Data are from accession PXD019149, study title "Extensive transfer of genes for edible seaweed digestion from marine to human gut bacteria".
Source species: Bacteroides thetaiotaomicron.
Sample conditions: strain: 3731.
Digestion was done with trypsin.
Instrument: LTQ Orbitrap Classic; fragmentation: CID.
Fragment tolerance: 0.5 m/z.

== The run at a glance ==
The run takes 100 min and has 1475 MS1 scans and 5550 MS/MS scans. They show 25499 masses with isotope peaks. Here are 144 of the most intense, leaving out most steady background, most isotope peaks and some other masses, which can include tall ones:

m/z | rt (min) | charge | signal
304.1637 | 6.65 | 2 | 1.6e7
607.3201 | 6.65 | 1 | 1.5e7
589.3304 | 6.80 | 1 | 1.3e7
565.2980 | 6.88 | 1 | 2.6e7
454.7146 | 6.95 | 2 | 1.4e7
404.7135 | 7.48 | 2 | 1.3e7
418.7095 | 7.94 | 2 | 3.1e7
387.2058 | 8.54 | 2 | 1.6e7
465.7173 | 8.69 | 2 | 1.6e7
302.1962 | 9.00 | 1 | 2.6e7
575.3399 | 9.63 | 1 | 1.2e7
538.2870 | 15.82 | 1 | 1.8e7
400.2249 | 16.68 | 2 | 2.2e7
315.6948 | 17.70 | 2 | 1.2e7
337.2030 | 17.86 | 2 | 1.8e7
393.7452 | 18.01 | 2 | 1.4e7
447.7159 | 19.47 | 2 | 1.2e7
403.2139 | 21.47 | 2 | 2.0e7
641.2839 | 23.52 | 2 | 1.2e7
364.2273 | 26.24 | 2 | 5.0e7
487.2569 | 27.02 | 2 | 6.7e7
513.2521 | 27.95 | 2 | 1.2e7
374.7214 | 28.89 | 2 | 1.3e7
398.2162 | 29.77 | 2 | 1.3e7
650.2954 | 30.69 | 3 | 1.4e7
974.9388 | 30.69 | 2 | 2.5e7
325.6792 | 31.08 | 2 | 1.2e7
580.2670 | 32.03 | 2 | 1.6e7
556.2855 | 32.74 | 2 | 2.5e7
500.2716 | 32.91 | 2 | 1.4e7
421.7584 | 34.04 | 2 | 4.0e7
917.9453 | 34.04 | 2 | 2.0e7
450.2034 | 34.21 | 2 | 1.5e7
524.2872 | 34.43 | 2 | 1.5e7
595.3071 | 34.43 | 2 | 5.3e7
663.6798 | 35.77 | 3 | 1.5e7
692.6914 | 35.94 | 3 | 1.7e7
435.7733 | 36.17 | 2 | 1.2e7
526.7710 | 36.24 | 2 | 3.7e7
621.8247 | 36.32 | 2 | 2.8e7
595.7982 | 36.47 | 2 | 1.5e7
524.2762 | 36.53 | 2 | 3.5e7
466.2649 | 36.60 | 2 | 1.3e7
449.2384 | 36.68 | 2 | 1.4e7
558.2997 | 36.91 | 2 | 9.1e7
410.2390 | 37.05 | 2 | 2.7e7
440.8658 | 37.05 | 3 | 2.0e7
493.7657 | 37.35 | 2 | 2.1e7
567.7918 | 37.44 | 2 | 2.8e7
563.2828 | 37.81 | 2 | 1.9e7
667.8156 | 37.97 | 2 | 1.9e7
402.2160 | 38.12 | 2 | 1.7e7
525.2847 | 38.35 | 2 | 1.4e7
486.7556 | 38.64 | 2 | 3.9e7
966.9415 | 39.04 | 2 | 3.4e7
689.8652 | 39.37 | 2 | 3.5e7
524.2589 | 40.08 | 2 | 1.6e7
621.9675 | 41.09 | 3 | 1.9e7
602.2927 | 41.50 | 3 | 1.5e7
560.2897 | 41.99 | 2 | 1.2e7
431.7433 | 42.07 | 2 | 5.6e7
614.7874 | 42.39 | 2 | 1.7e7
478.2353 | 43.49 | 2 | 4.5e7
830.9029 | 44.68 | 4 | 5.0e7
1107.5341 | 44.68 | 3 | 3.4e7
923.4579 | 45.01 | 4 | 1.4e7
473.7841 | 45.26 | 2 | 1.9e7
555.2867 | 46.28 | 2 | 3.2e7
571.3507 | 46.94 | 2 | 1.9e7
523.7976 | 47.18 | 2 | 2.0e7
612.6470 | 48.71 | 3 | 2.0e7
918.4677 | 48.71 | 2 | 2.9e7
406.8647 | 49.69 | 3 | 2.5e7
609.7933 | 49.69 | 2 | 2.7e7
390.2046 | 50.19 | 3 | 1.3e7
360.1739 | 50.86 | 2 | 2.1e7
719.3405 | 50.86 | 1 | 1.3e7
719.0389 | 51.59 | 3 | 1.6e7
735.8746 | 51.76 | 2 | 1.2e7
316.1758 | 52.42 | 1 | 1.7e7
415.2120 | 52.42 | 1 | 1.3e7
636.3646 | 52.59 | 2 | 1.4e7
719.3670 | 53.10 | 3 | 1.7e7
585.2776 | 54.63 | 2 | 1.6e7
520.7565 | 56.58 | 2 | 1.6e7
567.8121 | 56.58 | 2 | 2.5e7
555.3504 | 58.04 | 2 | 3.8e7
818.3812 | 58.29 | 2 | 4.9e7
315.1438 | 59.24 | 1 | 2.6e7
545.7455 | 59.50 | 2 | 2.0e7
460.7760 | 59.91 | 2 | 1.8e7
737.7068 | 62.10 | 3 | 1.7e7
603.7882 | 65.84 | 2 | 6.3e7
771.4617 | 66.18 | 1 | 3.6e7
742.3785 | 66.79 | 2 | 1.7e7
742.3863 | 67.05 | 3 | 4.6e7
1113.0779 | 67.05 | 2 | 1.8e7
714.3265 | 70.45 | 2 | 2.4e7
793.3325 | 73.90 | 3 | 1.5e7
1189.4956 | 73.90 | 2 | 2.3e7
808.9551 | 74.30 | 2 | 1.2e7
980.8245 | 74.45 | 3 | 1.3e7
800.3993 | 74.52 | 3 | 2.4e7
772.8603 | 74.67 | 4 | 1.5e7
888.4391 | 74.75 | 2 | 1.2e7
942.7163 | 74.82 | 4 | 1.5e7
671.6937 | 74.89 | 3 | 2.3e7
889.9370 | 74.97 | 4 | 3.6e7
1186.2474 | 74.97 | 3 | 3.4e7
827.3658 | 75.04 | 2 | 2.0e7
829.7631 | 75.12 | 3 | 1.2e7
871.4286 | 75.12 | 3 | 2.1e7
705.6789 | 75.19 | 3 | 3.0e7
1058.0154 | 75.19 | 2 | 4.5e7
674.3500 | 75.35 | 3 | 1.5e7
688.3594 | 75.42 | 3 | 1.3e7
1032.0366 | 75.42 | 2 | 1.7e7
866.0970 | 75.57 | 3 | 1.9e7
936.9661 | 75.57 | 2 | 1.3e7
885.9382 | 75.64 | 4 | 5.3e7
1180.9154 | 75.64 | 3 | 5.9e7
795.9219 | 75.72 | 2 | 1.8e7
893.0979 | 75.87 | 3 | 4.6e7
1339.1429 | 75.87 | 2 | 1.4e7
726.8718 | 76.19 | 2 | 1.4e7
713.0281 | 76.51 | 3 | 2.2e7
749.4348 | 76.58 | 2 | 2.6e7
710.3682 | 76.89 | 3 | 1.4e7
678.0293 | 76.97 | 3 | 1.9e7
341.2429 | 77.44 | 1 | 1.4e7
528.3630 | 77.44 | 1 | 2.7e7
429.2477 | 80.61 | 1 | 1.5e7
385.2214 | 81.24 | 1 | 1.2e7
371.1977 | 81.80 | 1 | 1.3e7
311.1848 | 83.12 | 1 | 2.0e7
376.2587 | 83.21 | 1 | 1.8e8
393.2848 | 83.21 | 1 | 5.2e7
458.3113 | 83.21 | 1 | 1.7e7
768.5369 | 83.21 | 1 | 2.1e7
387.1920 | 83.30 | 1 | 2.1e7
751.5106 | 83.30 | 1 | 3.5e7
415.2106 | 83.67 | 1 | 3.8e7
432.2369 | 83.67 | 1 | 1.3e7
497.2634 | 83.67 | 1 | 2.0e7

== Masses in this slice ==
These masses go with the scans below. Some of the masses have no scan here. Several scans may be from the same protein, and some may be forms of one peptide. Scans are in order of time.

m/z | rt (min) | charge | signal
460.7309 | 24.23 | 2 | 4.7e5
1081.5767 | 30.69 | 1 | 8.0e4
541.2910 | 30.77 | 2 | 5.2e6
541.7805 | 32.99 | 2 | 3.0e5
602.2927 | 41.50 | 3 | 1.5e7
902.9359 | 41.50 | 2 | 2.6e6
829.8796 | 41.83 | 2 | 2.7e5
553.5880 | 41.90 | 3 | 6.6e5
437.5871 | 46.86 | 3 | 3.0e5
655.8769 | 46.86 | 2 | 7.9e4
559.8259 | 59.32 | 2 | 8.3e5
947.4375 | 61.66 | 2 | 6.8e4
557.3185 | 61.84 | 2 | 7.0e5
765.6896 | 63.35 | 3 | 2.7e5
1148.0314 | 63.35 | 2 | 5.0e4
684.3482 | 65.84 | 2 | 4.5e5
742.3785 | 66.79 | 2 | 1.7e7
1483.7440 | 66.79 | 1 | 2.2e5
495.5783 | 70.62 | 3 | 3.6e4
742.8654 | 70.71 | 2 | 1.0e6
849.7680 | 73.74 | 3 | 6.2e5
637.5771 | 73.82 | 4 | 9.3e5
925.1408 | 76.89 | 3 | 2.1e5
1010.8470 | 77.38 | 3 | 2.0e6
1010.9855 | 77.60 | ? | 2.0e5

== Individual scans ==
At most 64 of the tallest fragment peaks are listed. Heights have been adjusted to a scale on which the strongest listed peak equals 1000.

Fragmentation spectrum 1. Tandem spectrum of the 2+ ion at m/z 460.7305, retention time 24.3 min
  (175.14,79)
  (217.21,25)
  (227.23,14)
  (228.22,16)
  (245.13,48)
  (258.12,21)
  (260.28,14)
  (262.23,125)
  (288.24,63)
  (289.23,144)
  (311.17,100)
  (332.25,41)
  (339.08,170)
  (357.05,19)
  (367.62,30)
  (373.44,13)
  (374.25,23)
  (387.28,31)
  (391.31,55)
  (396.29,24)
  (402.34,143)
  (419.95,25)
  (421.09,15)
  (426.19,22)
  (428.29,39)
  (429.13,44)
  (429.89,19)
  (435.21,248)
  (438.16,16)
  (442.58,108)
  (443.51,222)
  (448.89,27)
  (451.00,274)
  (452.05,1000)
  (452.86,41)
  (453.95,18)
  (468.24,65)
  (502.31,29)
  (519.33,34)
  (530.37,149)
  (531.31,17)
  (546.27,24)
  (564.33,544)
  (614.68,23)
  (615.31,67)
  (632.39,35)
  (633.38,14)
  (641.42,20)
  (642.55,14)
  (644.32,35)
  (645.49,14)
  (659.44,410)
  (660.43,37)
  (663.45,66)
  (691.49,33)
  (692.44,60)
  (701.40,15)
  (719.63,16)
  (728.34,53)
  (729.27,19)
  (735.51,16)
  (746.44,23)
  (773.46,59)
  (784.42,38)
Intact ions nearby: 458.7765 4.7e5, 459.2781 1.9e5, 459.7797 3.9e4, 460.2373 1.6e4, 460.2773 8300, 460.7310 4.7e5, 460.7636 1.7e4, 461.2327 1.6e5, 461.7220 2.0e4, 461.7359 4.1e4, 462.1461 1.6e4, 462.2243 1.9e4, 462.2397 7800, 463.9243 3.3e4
What each peak is: 175.14 y1 +R, 289.23 y2 +N, 402.34 y3 +L, 530.37 y4 +Q, 659.44 y5 +E, 773.46 y6 +N, 387.28 y6++, 262.23 b2 +FN, 391.31 b3 +E, 519.33 b4 +Q, 632.39 b5 +L, 746.44 b6 +N, 641.42 y5-H2O, 245.13 b2-NH3, 374.25 b3-NH3, 502.31 b4-NH3, 615.31 b5-NH3, 728.34 b6-H2O, 452.05 p-H2O++, 531.31 y4 13C, 633.38 b5 13C, 660.43 y5 13C, 729.27 b6-H2O 13C
Putative IDs:
1) FNEQLNR: 0.95

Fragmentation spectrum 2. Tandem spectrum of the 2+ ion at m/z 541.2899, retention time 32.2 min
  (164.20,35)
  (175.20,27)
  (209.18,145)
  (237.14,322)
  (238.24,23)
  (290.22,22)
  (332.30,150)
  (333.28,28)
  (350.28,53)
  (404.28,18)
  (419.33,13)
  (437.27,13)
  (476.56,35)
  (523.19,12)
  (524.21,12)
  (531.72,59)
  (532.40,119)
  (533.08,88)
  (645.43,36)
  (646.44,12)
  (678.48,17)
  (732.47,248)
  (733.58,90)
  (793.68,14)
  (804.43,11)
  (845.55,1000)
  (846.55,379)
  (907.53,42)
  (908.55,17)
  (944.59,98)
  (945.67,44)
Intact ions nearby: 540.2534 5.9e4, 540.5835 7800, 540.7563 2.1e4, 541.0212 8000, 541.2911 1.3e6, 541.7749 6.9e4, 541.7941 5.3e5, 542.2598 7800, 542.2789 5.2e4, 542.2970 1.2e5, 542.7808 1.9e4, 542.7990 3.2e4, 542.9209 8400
What each peak is: 175.20 y1 +R, 290.22 y2 +D, 404.28 y3 +N, 645.43 y5 +LQ, 732.47 y6 +S, 845.55 y7 +I, 944.59 y8 +V, 237.14 b2 +HV, 350.28 b3 +I, 678.48 b6 +SLQ, 907.53 b8 +ND, 332.30 b3-H2O, 419.33 b4-H2O, 209.18 a2, 533.08 p-NH3++, 646.44 y5 13C, 733.58 y6 13C, 846.55 y7 13C, 908.55 b8 13C, 945.67 y8 13C
Putative IDs:
1) HVISLQNDR: 0.99

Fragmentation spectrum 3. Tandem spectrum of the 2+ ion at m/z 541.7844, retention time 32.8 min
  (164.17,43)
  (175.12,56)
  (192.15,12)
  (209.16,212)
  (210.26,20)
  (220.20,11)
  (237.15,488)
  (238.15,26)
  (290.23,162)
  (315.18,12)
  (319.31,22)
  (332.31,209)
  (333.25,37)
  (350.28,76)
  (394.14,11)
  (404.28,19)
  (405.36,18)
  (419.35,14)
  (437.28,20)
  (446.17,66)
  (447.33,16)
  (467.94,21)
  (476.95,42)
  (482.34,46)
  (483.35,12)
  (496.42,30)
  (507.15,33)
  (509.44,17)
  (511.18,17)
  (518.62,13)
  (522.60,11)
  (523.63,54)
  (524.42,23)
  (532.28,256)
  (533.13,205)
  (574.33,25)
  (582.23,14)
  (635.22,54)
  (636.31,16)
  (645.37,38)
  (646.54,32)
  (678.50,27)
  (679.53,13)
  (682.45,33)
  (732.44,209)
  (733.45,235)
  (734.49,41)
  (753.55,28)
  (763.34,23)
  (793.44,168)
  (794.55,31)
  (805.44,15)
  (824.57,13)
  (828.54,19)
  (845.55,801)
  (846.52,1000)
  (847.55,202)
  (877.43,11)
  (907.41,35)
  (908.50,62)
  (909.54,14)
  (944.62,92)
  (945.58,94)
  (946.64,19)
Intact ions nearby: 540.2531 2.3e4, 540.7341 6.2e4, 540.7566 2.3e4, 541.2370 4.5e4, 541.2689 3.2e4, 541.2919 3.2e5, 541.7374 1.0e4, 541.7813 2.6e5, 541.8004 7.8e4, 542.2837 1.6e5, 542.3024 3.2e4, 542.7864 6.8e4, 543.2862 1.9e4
Compared with scan 2, the neutral mass is about 0.99 Da heavier. Shared peaks include scan 2's b2, b3, b6, y1 and y2.
What each peak is: 175.12 y1 +R, 290.23 y2 +D, 733.45 y6, 846.52 y7 +I, 945.58 y8 +V, 237.15 b2 +HV, 350.28 b3 +I, 678.50 b6 +SLQ, 793.44 b7 +N(deam), 908.50 b8 +D, 332.31 b3-H2O, 532.28 b5-H2O, 209.16 a2, 679.53 b6 13C, 734.49 y6 13C, 794.55 b7 13C, 847.55 y7 13C, 909.54 b8 13C, 946.64 y8 13C
Putative IDs:
1) HVISLQN(deam)DR: 0.95

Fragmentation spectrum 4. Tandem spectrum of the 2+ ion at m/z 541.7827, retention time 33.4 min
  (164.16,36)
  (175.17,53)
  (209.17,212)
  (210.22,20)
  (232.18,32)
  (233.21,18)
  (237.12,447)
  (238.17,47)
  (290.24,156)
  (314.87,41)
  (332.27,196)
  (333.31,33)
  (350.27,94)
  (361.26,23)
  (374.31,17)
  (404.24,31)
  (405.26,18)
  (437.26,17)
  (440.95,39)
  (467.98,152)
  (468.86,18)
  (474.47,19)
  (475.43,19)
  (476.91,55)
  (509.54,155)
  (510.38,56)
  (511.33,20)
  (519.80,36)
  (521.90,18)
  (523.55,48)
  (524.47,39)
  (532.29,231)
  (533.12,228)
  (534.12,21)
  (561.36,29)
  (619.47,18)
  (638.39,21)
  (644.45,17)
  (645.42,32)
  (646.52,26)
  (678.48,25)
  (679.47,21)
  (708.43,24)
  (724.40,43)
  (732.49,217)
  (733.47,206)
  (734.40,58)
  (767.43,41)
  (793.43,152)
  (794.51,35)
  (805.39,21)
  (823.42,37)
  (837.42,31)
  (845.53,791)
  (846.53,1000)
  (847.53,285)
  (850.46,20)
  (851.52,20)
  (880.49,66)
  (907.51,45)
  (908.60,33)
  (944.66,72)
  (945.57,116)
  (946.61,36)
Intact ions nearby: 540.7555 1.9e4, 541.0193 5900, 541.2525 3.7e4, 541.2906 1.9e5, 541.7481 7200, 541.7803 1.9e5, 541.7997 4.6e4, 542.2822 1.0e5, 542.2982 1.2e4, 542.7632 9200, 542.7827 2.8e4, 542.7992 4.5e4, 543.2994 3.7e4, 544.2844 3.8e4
Same precursor as scan 3. The peaks in common include scan 3's b2, b3, b6, b7, y1, y2, y7 and y8.
What each peak is: 175.17 y1 +R, 290.24 y2 +D, 846.53 y7, 945.57 y8 +V, 237.12 b2 +HV, 350.27 b3 +I, 437.26 b4 +S, 678.48 b6 +LQ, 793.43 b7 +N(deam), 332.27 b3-H2O, 532.29 b5-H2O, 209.17 a2, 880.49 a8, 794.51 b7 13C, 847.53 y7 13C, 946.61 y8 13C
Putative IDs:
1) HVISLQN(deam)DR: 0.95

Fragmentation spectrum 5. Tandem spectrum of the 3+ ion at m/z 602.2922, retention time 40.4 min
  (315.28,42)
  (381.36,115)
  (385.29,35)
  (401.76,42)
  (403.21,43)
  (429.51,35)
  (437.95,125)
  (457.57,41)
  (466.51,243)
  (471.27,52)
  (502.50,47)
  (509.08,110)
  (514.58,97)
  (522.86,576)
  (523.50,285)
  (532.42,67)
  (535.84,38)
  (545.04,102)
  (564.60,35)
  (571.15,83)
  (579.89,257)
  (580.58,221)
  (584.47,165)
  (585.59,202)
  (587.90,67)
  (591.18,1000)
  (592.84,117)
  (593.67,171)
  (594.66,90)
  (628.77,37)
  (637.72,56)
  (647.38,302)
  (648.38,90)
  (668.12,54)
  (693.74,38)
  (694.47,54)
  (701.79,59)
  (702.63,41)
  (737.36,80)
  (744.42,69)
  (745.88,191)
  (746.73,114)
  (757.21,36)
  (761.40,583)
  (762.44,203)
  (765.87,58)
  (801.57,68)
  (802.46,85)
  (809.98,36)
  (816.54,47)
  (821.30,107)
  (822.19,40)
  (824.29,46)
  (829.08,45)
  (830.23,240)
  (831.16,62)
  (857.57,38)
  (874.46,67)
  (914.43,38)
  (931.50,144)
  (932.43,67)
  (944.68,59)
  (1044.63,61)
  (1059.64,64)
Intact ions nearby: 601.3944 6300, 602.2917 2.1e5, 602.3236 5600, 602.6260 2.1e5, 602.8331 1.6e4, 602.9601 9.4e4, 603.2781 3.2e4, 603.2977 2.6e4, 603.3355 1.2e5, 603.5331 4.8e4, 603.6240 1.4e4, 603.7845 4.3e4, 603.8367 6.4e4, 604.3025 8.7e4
What each peak is: 403.21 y3 +QQK, 532.42 y4 +E, 647.38 y5 +D, 761.40 y6 +N, 381.36 y6++, 874.46 y7 +L, 437.95 y7++, 502.50 y8++ +E, 668.12 y11++ +PYA, 745.88 y12++ +R, 809.98 y13++ +Q, 315.28 b2 +WQ, 471.27 b3 +R, 802.46 b6 +PYA, 931.50 b7 +E, 466.51 b7++, 1044.63 b8 +L, 522.86 b8++, 579.89 b9++ +N, 765.87 b12++ +DEQ, 830.23 b13++ +Q, 385.29 y3-H2O, 648.38 y5 13C, 762.44 y6 13C, 932.43 b7 13C
Putative IDs:
1) WQRPYAELNDEQQK: 0.99

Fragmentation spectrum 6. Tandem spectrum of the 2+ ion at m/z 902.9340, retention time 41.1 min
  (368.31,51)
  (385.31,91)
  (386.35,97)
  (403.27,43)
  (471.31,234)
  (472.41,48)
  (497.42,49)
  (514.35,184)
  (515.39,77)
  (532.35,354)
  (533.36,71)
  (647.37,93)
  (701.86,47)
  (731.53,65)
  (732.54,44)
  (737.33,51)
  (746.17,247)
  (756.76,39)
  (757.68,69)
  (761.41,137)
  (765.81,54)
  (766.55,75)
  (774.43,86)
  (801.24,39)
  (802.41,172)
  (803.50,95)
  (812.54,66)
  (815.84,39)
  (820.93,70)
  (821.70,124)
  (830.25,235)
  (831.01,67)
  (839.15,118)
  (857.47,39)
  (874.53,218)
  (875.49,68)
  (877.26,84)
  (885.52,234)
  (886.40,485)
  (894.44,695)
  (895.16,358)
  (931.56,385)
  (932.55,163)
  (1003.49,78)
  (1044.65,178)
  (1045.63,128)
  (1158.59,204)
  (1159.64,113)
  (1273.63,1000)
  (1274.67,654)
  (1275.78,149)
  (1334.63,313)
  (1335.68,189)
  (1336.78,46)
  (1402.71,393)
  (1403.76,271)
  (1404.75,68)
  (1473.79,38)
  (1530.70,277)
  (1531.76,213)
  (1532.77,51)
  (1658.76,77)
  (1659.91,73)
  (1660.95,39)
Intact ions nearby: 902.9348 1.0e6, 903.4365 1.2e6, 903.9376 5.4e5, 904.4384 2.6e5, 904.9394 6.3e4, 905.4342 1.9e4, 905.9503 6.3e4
The same neutral mass as scan 5, at another charge. Recurring here: that scan's b7, b8, y3, y4, y5, y6, y7 and y12++.
What each peak is: 403.27 y3 +QQK, 532.35 y4 +E, 647.37 y5 +D, 761.41 y6 +N, 874.53 y7 +L, 1003.49 y8 +E, 1334.63 y11 +PYA, 746.17 y12++ +R, 471.31 b3 +WQR, 731.53 b5 +PY, 802.41 b6 +A, 931.56 b7 +E, 1044.65 b8 +L, 1158.59 b9 +N, 1273.63 b10 +D, 1402.71 b11 +E, 701.86 b11++, 1530.70 b12 +Q, 1658.76 b13 +Q, 385.31 y3-H2O, 386.35 y3-NH3, 514.35 y4-H2O, 857.47 y7-NH3, 1473.79 y12-NH3, 774.43 a6, 472.41 b3 13C, 533.36 y4 13C, 803.50 b6 13C, 875.49 y7 13C, 932.55 b7 13C, 1045.63 b8 13C, 1159.64 b9 13C, 1274.67 b10 13C, 1335.68 y11 13C, 1403.76 b11 13C, 1531.76 b12 13C, 1659.91 b13 13C
Putative IDs:
1) WQRPYAELNDEQQK: 0.99

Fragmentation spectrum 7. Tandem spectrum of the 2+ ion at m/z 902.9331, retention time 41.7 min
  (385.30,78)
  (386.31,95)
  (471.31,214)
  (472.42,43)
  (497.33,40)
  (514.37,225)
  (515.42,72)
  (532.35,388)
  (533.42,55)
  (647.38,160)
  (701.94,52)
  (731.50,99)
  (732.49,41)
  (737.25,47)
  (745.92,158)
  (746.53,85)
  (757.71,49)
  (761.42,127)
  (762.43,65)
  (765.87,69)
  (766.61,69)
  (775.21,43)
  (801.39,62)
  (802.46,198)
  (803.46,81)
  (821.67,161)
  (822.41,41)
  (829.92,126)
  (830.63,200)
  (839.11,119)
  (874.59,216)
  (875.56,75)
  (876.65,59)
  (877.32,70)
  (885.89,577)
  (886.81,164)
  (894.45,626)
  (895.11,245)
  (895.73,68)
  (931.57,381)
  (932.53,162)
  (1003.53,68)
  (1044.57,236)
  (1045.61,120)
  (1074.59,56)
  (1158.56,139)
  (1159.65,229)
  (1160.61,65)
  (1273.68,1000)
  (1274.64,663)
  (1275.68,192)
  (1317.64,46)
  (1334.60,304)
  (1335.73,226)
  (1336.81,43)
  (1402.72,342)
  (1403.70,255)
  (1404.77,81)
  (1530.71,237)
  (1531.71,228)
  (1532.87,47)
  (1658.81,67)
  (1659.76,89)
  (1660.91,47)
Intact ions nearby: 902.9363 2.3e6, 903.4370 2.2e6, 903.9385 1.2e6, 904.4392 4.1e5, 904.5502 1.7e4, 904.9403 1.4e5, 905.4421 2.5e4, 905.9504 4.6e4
Same precursor as scan 6. Recurring here: scan 6's b13, y4, y5, y6, y7, y8, y11 and y12++.
What each peak is: 532.35 y4, 647.38 y5 +D, 761.42 y6 +N, 874.59 y7 +L, 1003.53 y8 +E, 1074.59 y9 +A, 1334.60 y11 +PY, 745.92 y12++ +R, 471.31 b3 +WQR, 731.50 b5 +PY, 802.46 b6 +A, 931.57 b7 +E, 1044.57 b8 +L, 1158.56 b9 +N, 1273.68 b10 +D, 1402.72 b11 +E, 701.94 b11++, 1530.71 b12 +Q, 765.87 b12++, 1658.81 b13 +Q, 829.92 b13++, 385.30 y3-H2O, 386.31 y3-NH3, 514.37 y4-H2O, 1317.64 y11-NH3, 472.42 b3 13C, 515.42 y4-H2O 13C, 533.42 y4 13C, 732.49 b5 13C, 762.43 y6 13C, 803.46 b6 13C, 875.56 y7 13C, 932.53 b7 13C, 1045.61 b8 13C, 1274.64 b10 13C, 1335.73 y11 13C, 1403.70 b11 13C, 1531.71 b12 13C
Putative IDs:
1) WQRPYAELNDEQQK: 0.99

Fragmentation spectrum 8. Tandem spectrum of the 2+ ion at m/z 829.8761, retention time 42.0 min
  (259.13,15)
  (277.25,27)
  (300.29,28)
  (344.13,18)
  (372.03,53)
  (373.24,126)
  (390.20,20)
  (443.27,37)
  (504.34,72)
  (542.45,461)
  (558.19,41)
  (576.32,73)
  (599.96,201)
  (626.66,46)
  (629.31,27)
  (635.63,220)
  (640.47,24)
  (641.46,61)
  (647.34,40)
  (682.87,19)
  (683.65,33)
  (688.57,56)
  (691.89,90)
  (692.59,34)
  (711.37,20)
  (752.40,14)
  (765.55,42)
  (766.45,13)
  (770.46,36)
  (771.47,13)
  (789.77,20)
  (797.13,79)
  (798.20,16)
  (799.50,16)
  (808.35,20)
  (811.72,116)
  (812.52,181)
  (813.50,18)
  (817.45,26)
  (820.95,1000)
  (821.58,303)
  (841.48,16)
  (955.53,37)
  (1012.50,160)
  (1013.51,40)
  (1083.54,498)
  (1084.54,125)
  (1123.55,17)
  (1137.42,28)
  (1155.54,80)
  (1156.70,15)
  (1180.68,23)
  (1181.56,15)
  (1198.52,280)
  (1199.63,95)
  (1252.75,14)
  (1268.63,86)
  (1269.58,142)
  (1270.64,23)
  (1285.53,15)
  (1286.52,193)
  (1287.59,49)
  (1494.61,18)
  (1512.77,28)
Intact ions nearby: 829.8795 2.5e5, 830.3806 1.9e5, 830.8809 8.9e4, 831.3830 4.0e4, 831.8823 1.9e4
What each peak is: 373.24 y3 +PEK, 504.34 y4 +M, 641.46 y5 +H, 770.46 y6 +E, 955.53 y8 +NA, 1012.50 y9 +G, 1083.54 y10 +A, 542.45 y10++, 1198.52 y11 +N(deam), 599.96 y11++, 1269.58 y12 +A, 635.63 y12++, 691.89 y13++ +I, 765.55 y14++ +F, 277.25 b2 +EF, 390.20 b3 +I, 576.32 b5 +AN(deam), 647.34 b6 +A, 1155.54 b11, 1286.52 b12 +M, 752.40 y6-H2O, 1180.68 y11-H2O, 443.27 b4-H2O, 558.19 b5-H2O, 629.31 b6-H2O, 1137.42 b11-H2O, 1268.63 b12-H2O, 820.95 p-H2O++, 771.47 y6 13C, 1013.51 y9 13C, 1084.54 y10 13C, 1156.70 b11 13C, 1199.63 y11 13C, 1270.64 y12 13C, 1287.59 b12 13C
Putative IDs:
1) EFIAN(deam)AGNAEHMPEK: 0.99

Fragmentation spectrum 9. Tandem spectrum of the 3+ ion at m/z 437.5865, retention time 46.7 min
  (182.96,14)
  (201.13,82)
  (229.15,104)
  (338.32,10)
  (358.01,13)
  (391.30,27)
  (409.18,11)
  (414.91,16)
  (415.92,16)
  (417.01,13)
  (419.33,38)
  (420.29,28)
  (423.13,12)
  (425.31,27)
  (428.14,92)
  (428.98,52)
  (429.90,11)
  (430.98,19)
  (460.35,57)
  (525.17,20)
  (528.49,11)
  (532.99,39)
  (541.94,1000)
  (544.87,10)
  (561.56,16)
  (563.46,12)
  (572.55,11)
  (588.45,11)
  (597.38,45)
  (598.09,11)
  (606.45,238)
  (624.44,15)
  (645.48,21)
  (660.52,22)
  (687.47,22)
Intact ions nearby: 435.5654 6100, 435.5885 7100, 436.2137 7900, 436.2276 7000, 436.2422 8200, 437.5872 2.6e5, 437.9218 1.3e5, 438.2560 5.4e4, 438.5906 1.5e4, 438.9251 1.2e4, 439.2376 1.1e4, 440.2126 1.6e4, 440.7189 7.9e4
What each peak is: 525.17 y4, 460.35 y8++, 541.94 y9++ +Y, 606.45 y10++ +E, 229.15 b2 +VE, 687.47 b6, 597.38 y10-H2O++, 201.13 a2
Putative IDs:
1) VEYPVVVLQHK: 0.99

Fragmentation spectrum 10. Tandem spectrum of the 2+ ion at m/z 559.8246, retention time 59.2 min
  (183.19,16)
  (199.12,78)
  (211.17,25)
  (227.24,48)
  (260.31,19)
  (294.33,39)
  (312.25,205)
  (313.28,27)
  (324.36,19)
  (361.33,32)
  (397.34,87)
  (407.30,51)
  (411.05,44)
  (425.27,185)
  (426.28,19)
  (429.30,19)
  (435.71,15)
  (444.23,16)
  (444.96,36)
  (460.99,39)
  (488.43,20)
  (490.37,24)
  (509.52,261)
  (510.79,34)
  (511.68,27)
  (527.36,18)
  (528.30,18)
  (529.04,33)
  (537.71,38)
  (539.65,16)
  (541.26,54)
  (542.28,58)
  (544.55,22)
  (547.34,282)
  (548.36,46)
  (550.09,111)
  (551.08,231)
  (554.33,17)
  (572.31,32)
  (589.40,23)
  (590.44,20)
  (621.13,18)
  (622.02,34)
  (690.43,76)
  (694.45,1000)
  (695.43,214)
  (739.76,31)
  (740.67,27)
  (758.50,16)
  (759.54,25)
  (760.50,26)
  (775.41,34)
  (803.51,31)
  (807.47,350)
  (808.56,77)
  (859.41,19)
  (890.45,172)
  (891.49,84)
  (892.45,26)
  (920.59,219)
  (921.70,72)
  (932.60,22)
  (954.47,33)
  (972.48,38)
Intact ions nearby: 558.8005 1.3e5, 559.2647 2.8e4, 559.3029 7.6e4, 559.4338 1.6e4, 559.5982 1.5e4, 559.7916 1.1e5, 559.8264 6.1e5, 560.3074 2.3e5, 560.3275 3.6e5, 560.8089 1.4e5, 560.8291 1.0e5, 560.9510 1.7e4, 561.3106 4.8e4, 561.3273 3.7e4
What each peak is: 361.33 y3 +TLK, 490.37 y4 +E, 547.34 y5 +G, 694.45 y6 +F, 807.47 y7 +I, 920.59 y8 +L, 460.99 y8++, 509.52 y9++ +P, 199.12 b2 +TP, 312.25 b3 +L, 425.27 b4 +I, 572.31 b5 +F, 972.48 b9, 294.33 b3-H2O, 407.30 b4-H2O, 554.33 b5-H2O, 954.47 b9-H2O, 397.34 a4, 551.08 p-H2O++, 426.28 b4 13C, 548.36 y5 13C, 695.43 y6 13C, 808.56 y7 13C, 921.70 y8 13C
Putative IDs:
1) TPLIFGETLK: 0.99

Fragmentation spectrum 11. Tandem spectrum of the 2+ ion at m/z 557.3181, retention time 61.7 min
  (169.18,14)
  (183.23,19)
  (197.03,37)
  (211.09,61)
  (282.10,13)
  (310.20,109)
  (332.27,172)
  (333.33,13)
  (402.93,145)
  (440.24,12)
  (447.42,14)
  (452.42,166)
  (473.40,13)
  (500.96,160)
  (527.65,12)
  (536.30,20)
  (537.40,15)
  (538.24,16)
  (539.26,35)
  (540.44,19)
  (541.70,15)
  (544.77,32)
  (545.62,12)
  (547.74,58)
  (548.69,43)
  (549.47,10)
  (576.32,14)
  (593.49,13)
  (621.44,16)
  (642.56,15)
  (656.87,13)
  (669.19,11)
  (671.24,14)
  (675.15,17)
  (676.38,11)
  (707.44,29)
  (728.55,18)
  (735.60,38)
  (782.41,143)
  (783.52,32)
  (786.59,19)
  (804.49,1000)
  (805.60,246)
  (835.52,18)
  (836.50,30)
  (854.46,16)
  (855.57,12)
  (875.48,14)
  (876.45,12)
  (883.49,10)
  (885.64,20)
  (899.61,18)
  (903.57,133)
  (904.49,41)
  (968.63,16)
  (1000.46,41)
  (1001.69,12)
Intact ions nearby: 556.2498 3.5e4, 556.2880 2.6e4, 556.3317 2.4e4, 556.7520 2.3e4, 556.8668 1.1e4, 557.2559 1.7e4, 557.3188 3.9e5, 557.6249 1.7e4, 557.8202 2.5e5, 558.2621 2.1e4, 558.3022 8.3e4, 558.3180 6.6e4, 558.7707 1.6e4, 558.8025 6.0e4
What each peak is: 332.27 y4, 707.44 y7 +FID, 804.49 y8 +P, 402.93 y8++, 903.57 y9 +V, 452.42 y9++, 1000.46 y10 +P, 500.96 y10++, 211.09 b2 +IP, 310.20 b3 +V, 782.41 b7, 885.64 y9-H2O, 536.30 b5-H2O, 836.50 b8-NH3, 783.52 b7 13C, 805.60 y8 13C, 904.49 y9 13C
Putative IDs:
1) IPVPFIDAGGK: 0.99

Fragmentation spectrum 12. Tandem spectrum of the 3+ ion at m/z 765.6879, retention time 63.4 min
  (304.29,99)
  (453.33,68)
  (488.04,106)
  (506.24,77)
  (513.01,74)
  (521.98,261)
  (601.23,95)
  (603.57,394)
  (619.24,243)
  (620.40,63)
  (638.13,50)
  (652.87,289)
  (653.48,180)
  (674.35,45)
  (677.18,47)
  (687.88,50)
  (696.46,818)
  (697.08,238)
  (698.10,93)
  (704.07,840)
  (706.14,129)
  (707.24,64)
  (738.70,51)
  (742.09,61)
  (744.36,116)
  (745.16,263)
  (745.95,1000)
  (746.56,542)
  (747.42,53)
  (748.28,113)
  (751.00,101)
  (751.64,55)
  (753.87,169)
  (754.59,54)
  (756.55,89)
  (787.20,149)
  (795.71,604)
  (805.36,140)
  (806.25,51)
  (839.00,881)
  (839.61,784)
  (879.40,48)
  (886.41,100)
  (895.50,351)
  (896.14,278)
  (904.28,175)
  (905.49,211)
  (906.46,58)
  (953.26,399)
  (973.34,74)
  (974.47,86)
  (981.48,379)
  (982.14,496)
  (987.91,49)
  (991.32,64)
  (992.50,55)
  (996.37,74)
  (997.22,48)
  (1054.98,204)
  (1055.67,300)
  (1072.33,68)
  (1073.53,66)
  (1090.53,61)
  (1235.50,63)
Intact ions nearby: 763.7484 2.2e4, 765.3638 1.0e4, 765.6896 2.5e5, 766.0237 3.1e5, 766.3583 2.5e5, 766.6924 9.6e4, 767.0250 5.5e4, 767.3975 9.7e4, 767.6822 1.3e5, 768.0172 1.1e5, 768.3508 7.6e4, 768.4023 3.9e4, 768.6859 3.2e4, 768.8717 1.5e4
What each peak is: 304.29 y2 +ER, 905.49 y9, 521.98 y10++ +H, 603.57 y11++ +Y, 652.87 y12++ +V, 696.46 y13++ +S, 745.95 y14++ +V, 795.71 y15++ +V, 839.00 y16++ +S, 895.50 y17++ +L, 953.26 y18++ +D, 981.48 y19++ +G, 1054.98 y20++ +F, 704.07 y20+++, 742.09 y21+++ +D, 506.24 b5, 619.24 b6 +L, 706.14 b7 +S, 805.36 b8 +V, 904.28 b9 +V, 991.32 b10 +S, 1090.53 b11 +V, 744.36 b14++ +YHP, 996.37 b20++, 488.04 b5-H2O, 601.23 b6-H2O, 1235.50 b12-H2O, 886.41 b9-H2O or y17-H2O++, 620.40 b6 13C, 707.24 b7 13C, 806.25 b8 13C, 906.46 y9 13C
Putative IDs:
1) ADFGDLSVVSVYHPSGTSGDER: 0.99

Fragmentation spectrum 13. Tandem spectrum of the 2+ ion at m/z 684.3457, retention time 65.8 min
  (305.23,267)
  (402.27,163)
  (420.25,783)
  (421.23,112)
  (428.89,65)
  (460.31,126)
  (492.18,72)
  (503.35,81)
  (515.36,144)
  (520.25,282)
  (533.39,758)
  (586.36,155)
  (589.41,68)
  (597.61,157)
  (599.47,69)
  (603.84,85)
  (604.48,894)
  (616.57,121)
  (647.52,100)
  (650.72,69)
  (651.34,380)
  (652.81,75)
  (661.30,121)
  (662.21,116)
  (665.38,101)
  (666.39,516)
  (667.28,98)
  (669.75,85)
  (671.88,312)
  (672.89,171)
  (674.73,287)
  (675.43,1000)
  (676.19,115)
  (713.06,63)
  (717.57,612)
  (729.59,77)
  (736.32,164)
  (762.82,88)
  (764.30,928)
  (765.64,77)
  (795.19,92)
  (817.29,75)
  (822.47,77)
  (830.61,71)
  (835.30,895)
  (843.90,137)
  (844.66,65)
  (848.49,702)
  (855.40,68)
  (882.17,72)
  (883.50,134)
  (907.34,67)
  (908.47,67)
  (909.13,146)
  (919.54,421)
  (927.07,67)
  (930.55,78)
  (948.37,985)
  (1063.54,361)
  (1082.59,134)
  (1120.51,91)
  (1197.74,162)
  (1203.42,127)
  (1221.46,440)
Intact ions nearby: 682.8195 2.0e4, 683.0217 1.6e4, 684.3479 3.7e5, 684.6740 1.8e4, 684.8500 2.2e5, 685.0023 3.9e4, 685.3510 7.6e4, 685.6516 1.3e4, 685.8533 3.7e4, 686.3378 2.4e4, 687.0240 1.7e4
What each peak is: 305.23 y3 +GTK, 420.25 y4 +D, 533.39 y5 +L, 604.48 y6 +A, 717.57 y7 +L, 848.49 y8 +M, 919.54 y9 +A, 460.31 y9++, 1082.59 y10 +Y, 1197.74 y11 +D, 599.47 y11++, 520.25 b5, 651.34 b6 +M, 764.30 b7 +L, 835.30 b8 +A, 948.37 b9 +L, 1063.54 b10 +D, 1120.51 b11 +G, 1221.46 b12 +T, 402.27 y4-H2O, 515.36 y5-H2O, 586.36 y6-H2O, 830.61 y8-H2O, 817.29 b8-H2O, 930.55 b9-H2O, 492.18 a5, 675.43 p-H2O++
Putative IDs:
1) GIDYAMLALDGTK: 0.99

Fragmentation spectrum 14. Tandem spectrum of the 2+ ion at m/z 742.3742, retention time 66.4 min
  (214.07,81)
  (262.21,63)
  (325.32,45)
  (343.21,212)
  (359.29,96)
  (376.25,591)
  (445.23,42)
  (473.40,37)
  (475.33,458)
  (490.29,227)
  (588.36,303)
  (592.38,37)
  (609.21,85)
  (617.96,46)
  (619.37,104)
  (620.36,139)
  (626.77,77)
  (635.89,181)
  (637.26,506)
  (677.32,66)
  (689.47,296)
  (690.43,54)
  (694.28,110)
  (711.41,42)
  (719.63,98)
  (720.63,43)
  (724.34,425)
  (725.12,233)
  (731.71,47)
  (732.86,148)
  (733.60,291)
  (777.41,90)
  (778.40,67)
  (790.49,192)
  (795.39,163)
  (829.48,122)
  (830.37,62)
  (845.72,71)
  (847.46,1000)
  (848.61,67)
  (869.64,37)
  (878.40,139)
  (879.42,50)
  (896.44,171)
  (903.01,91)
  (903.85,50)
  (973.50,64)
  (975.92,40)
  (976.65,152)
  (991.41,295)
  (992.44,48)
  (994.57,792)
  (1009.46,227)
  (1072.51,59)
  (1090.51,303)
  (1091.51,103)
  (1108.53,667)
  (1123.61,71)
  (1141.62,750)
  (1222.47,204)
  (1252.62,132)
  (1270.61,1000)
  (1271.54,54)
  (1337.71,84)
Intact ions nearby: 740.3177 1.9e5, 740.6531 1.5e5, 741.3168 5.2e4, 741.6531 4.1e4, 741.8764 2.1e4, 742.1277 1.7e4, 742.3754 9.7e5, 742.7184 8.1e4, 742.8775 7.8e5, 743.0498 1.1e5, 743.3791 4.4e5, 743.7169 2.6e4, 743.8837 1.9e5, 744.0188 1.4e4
What each peak is: 262.21 y2 +DK, 376.25 y3 +N, 475.33 y4 +V, 588.36 y5 +L, 689.47 y6 +T, 790.49 y7 +T, 847.46 y8 +G, 994.57 y9 +F, 1141.62 y10 +F, 1270.61 y11 +E, 635.89 y11++, 214.07 b2 +NV, 343.21 b3 +E, 490.29 b4 +F, 637.26 b5 +F, 694.28 b6 +G, 795.39 b7 +T, 896.44 b8 +T, 1009.46 b9 +L, 1108.53 b10 +V, 1337.71 b12 +ND, 829.48 y8-H2O, 1123.61 y10-H2O, 1252.62 y11-H2O, 325.32 b3-H2O, 619.37 b5-H2O, 620.36 b5-NH3, 677.32 b6-NH3, 777.41 b7-H2O, 878.40 b8-H2O, 1090.51 b10-H2O, 733.60 p-H2O++, 690.43 y6 13C, 848.61 y8 13C, 1091.51 b10-H2O 13C, 1271.54 y11 13C
Putative IDs:
1) NVEFFGTTLVNDK: 0.99

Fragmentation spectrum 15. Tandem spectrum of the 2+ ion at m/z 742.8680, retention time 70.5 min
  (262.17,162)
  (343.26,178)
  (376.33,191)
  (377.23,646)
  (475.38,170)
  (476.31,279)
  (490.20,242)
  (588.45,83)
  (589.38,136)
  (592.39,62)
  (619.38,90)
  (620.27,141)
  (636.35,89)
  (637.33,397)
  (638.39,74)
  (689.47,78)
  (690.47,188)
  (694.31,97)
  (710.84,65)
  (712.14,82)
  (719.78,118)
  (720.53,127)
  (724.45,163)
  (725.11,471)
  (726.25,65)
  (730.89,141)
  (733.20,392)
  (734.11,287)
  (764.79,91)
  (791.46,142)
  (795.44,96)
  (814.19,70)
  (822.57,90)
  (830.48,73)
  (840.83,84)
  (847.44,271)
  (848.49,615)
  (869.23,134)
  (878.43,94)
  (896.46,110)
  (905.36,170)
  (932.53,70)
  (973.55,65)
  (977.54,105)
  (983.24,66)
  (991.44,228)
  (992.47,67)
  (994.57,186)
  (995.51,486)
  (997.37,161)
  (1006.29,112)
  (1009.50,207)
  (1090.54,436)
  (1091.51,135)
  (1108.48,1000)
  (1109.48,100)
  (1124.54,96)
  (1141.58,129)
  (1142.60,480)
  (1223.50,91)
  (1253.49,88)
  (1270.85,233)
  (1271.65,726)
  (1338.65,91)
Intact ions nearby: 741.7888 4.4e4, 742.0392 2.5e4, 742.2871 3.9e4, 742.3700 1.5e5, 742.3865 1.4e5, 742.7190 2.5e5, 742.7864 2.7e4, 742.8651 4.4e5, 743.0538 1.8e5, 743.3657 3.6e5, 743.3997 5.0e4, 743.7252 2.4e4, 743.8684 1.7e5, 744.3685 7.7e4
Against scan 14, the neutral mass is about 0.99 Da heavier. The peaks in common include that scan's b5, b6, b7, b8, b9, b10, y2 and y11++.
What each peak is: 262.17 y2 +DK, 377.23 y3 +N(deam), 476.31 y4 +V, 589.38 y5 +L, 690.47 y6 +T, 791.46 y7 +T, 848.49 y8 +G, 995.51 y9 +F, 1142.60 y10 +F, 1271.65 y11 +E, 636.35 y11++, 343.26 b3 +NVE, 490.20 b4 +F, 637.33 b5 +F, 694.31 b6 +G, 795.44 b7 +T, 896.46 b8 +T, 1009.50 b9 +L, 1108.48 b10 +V, 1223.50 b11 +N(deam), 1338.65 b12 +D, 830.48 y8-H2O, 977.54 y9-H2O, 619.38 b5-H2O, 620.27 b5-NH3, 878.43 b8-H2O, 991.44 b9-H2O, 1090.54 b10-H2O, 638.39 b5 13C, 1091.51 b10-H2O 13C, 1109.48 b10 13C
Putative IDs:
1) NVEFFGTTLVN(deam)DK: 0.98

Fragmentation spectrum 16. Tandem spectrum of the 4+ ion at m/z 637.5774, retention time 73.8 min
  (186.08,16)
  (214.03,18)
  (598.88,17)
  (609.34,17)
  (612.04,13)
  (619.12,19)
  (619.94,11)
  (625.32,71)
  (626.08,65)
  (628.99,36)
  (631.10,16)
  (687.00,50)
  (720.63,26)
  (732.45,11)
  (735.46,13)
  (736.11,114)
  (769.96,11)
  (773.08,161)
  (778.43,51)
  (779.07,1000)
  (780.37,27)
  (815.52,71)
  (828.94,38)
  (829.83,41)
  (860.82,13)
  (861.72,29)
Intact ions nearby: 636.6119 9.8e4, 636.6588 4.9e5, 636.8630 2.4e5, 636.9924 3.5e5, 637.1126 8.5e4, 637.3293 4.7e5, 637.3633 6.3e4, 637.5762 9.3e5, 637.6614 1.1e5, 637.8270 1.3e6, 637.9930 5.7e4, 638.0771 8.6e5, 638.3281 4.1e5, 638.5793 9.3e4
What each peak is: 720.63 y12++, 687.00 y18+++, 736.11 y19+++ +F, 779.07 y20+++ +E, 778.43 b7-NH3, 773.08 y20-H2O+++ or y20-NH3+++
Putative IDs:
1) NVEFFGTTLVN(deam)DKHVISLQNDR: 0.60
2) NVEFFGTTLVNDKHVISLQN(deam)DR: 0.10

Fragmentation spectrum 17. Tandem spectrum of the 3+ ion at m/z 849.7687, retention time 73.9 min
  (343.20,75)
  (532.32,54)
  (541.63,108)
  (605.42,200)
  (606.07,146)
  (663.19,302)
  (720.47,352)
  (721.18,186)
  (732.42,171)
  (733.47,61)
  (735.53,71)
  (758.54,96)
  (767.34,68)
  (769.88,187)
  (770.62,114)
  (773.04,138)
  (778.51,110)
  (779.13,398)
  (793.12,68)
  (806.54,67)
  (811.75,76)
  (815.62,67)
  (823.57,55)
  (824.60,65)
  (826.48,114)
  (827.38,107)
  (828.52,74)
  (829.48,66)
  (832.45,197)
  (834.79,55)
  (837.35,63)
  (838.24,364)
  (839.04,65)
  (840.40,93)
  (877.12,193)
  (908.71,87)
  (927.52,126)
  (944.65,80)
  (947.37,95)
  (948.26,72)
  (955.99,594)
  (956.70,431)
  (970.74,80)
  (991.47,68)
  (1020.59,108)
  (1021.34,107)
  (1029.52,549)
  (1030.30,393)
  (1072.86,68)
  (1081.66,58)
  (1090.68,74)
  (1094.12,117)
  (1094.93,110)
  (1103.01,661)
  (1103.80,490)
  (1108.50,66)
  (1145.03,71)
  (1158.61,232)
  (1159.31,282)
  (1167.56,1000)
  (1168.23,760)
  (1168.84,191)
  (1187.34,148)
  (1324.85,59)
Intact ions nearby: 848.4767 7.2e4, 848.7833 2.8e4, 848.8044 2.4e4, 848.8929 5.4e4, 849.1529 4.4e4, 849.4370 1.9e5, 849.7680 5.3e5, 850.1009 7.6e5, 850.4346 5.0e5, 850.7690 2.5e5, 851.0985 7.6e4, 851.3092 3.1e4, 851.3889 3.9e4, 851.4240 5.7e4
Relative to scan 15, this peptide measures about 1062.56 Da heavier. Shared peaks include that scan's b3 and b10. Shifted by that mass, divided by the ion's charge: that scan's y2 to 1324.85 (y11 here), y11++ to 1167.56 (y20++ here).
What each peak is: 532.32 y4, 732.42 y6 +SL, 944.65 y8 +VI, 1081.66 y9 +H, 541.63 y9++, 605.42 y10++ +K, 1324.85 y11 +D, 663.19 y11++, 720.47 y12++ +N(deam), 769.88 y13++ +V, 826.48 y14++ +L, 877.12 y15++ +T, 955.99 y17++ +GT, 1029.52 y18++ +F, 1103.01 y19++ +F, 1167.56 y20++ +E, 779.13 y20+++, 343.20 b3 +NVE, 1108.50 b10, 908.71 b16++, 1072.86 b19++ +SLQ, 1187.34 b21++ +ND, 1020.59 y18-H2O++, 1094.12 y19-H2O++, 1158.61 y20-H2O++, 991.47 b9-H2O, 1090.68 b10-H2O, 767.34 a7, 927.52 y16++ or y8-NH3, 733.47 y6 13C
Putative IDs:
1) NVEFFGTTLVN(deam)DKHVISLQNDR: 0.95

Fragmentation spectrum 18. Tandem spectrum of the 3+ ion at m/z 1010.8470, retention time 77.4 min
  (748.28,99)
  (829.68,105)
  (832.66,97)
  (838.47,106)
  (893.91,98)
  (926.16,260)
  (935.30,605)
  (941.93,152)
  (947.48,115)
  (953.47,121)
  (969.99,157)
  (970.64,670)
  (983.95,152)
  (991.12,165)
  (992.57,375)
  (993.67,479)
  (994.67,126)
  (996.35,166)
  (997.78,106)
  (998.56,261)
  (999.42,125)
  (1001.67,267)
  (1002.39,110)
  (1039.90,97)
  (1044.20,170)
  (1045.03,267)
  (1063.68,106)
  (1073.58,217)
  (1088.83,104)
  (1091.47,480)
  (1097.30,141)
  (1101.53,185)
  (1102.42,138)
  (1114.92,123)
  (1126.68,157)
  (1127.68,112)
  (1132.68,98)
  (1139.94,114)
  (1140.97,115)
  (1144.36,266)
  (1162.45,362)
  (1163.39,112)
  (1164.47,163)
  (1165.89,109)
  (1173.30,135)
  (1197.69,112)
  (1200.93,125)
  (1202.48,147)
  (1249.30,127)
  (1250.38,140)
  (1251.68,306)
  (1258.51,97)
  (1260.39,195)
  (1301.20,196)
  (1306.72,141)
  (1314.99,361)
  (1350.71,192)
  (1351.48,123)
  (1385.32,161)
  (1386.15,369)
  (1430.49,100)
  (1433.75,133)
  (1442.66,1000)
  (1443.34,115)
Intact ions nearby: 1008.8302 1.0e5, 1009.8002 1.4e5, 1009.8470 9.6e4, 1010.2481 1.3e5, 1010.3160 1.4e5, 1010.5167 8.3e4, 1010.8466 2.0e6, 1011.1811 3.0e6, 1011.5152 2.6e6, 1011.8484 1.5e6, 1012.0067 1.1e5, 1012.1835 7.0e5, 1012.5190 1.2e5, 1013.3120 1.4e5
What each peak is: 935.30 y18++, 970.64 y19++ +A, 1044.20 y20++ +F, 1165.89 y23++ +EGG, 1251.68 y25++ +GD, 1301.20 y26++ +V, 1091.47 b12, 1162.45 b13 +A, 1045.03 b22++, 1258.51 b26++, 1314.99 b27++ +I, 1350.71 b28++ +A, 1386.15 b29++ +A, 1442.66 b30++ +I, 1073.58 b12-H2O, 829.68 y16++ or y8, 1101.53 b23++ or y22++, 1163.39 b13 13C
Putative IDs:
1) GLSTAVGDEGGFAPNLEGTEDALNSIIAAIK: 0.90

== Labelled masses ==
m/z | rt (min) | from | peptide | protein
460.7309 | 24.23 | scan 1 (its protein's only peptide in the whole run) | FNEQLNR | Clostripain family (A0A174ICI2) (rests on one peptide)
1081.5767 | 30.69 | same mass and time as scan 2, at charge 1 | HVISLQNDR | Biopolymer transport protein ExbD/TolR (A0A139JTP0)
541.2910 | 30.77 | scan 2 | HVISLQNDR | Biopolymer transport protein ExbD/TolR (A0A139JTP0)
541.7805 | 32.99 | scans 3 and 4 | HVISLQN(deam)DR | Biopolymer transport protein ExbD/TolR (A0A139JTP0)
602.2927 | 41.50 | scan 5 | WQRPYAELNDEQQK | Biopolymer transport protein ExbD/TolR (A0A139JTP0)
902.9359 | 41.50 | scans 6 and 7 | WQRPYAELNDEQQK | Biopolymer transport protein ExbD/TolR (A0A139JTP0)
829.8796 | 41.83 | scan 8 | EFIAN(deam)AGNAEHMPEK | Biopolymer transport protein ExbD/TolR (A0A139JTP0)
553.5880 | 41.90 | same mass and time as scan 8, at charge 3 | EFIAN(deam)AGNAEHMPEK | Biopolymer transport protein ExbD/TolR (A0A139JTP0)
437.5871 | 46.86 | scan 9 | VEYPVVVLQHK | Lipoprotein (A0A679HH37)
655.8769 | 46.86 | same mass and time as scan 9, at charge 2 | VEYPVVVLQHK | Lipoprotein (A0A679HH37)
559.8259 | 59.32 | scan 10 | TPLIFGETLK | Lipoprotein (A0A679HH37)
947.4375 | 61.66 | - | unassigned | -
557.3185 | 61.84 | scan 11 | IPVPFIDAGGK | Lipoprotein (A0A679HH37)
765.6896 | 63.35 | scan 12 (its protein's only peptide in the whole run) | ADFGDLSVVSVYHPSGTSGDER | Exodeoxyribonuclease (A0A679HJX2) (rests on one peptide)
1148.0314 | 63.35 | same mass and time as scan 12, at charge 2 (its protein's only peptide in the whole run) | ADFGDLSVVSVYHPSGTSGDER | Exodeoxyribonuclease (A0A679HJX2) (rests on one peptide)
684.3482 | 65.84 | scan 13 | GIDYAMLALDGTK | eno
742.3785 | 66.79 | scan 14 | NVEFFGTTLVNDK | Biopolymer transport protein ExbD/TolR (A0A139JTP0)
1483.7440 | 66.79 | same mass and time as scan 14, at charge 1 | NVEFFGTTLVNDK | Biopolymer transport protein ExbD/TolR (A0A139JTP0)
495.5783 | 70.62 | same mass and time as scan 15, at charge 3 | NVEFFGTTLVN(deam)DK | Biopolymer transport protein ExbD/TolR (A0A139JTP0)
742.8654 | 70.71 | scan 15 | NVEFFGTTLVN(deam)DK | Biopolymer transport protein ExbD/TolR (A0A139JTP0)
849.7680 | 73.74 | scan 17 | NVEFFGTTLVN(deam)DKHVISLQNDR | Biopolymer transport protein ExbD/TolR (A0A139JTP0)
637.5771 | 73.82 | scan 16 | NVEFFGTTLVN(deam)DKHVISLQNDR (uncertain) | Biopolymer transport protein ExbD/TolR (A0A139JTP0), if the peptide is right
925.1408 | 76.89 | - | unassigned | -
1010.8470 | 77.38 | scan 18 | GLSTAVGDEGGFAPNLEGTEDALNSIIAAIK | eno
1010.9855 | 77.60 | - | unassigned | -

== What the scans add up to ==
- Scans 2, 3, 4, 5, 6, 7, 8, 14, 15 and 17: 5 peptides of Biopolymer transport protein ExbD/TolR (BatF92_33550, A0A139JTP0). These scans cover residues 92-106, 110-131 and 161-174 of its 197 residues. Scan 16 may belong here too.
- Scans 9, 10 and 11: 3 peptides of Lipoprotein (BatF92_24850, A0A679HH37). These scans cover residues 54-64, 107-117 and 127-136 of its 234 residues.
- Scans 13 and 18: 2 peptides of Enolase (eno, Q89Z05). These scans cover residues 88-100 and 196-226 of its 426 residues.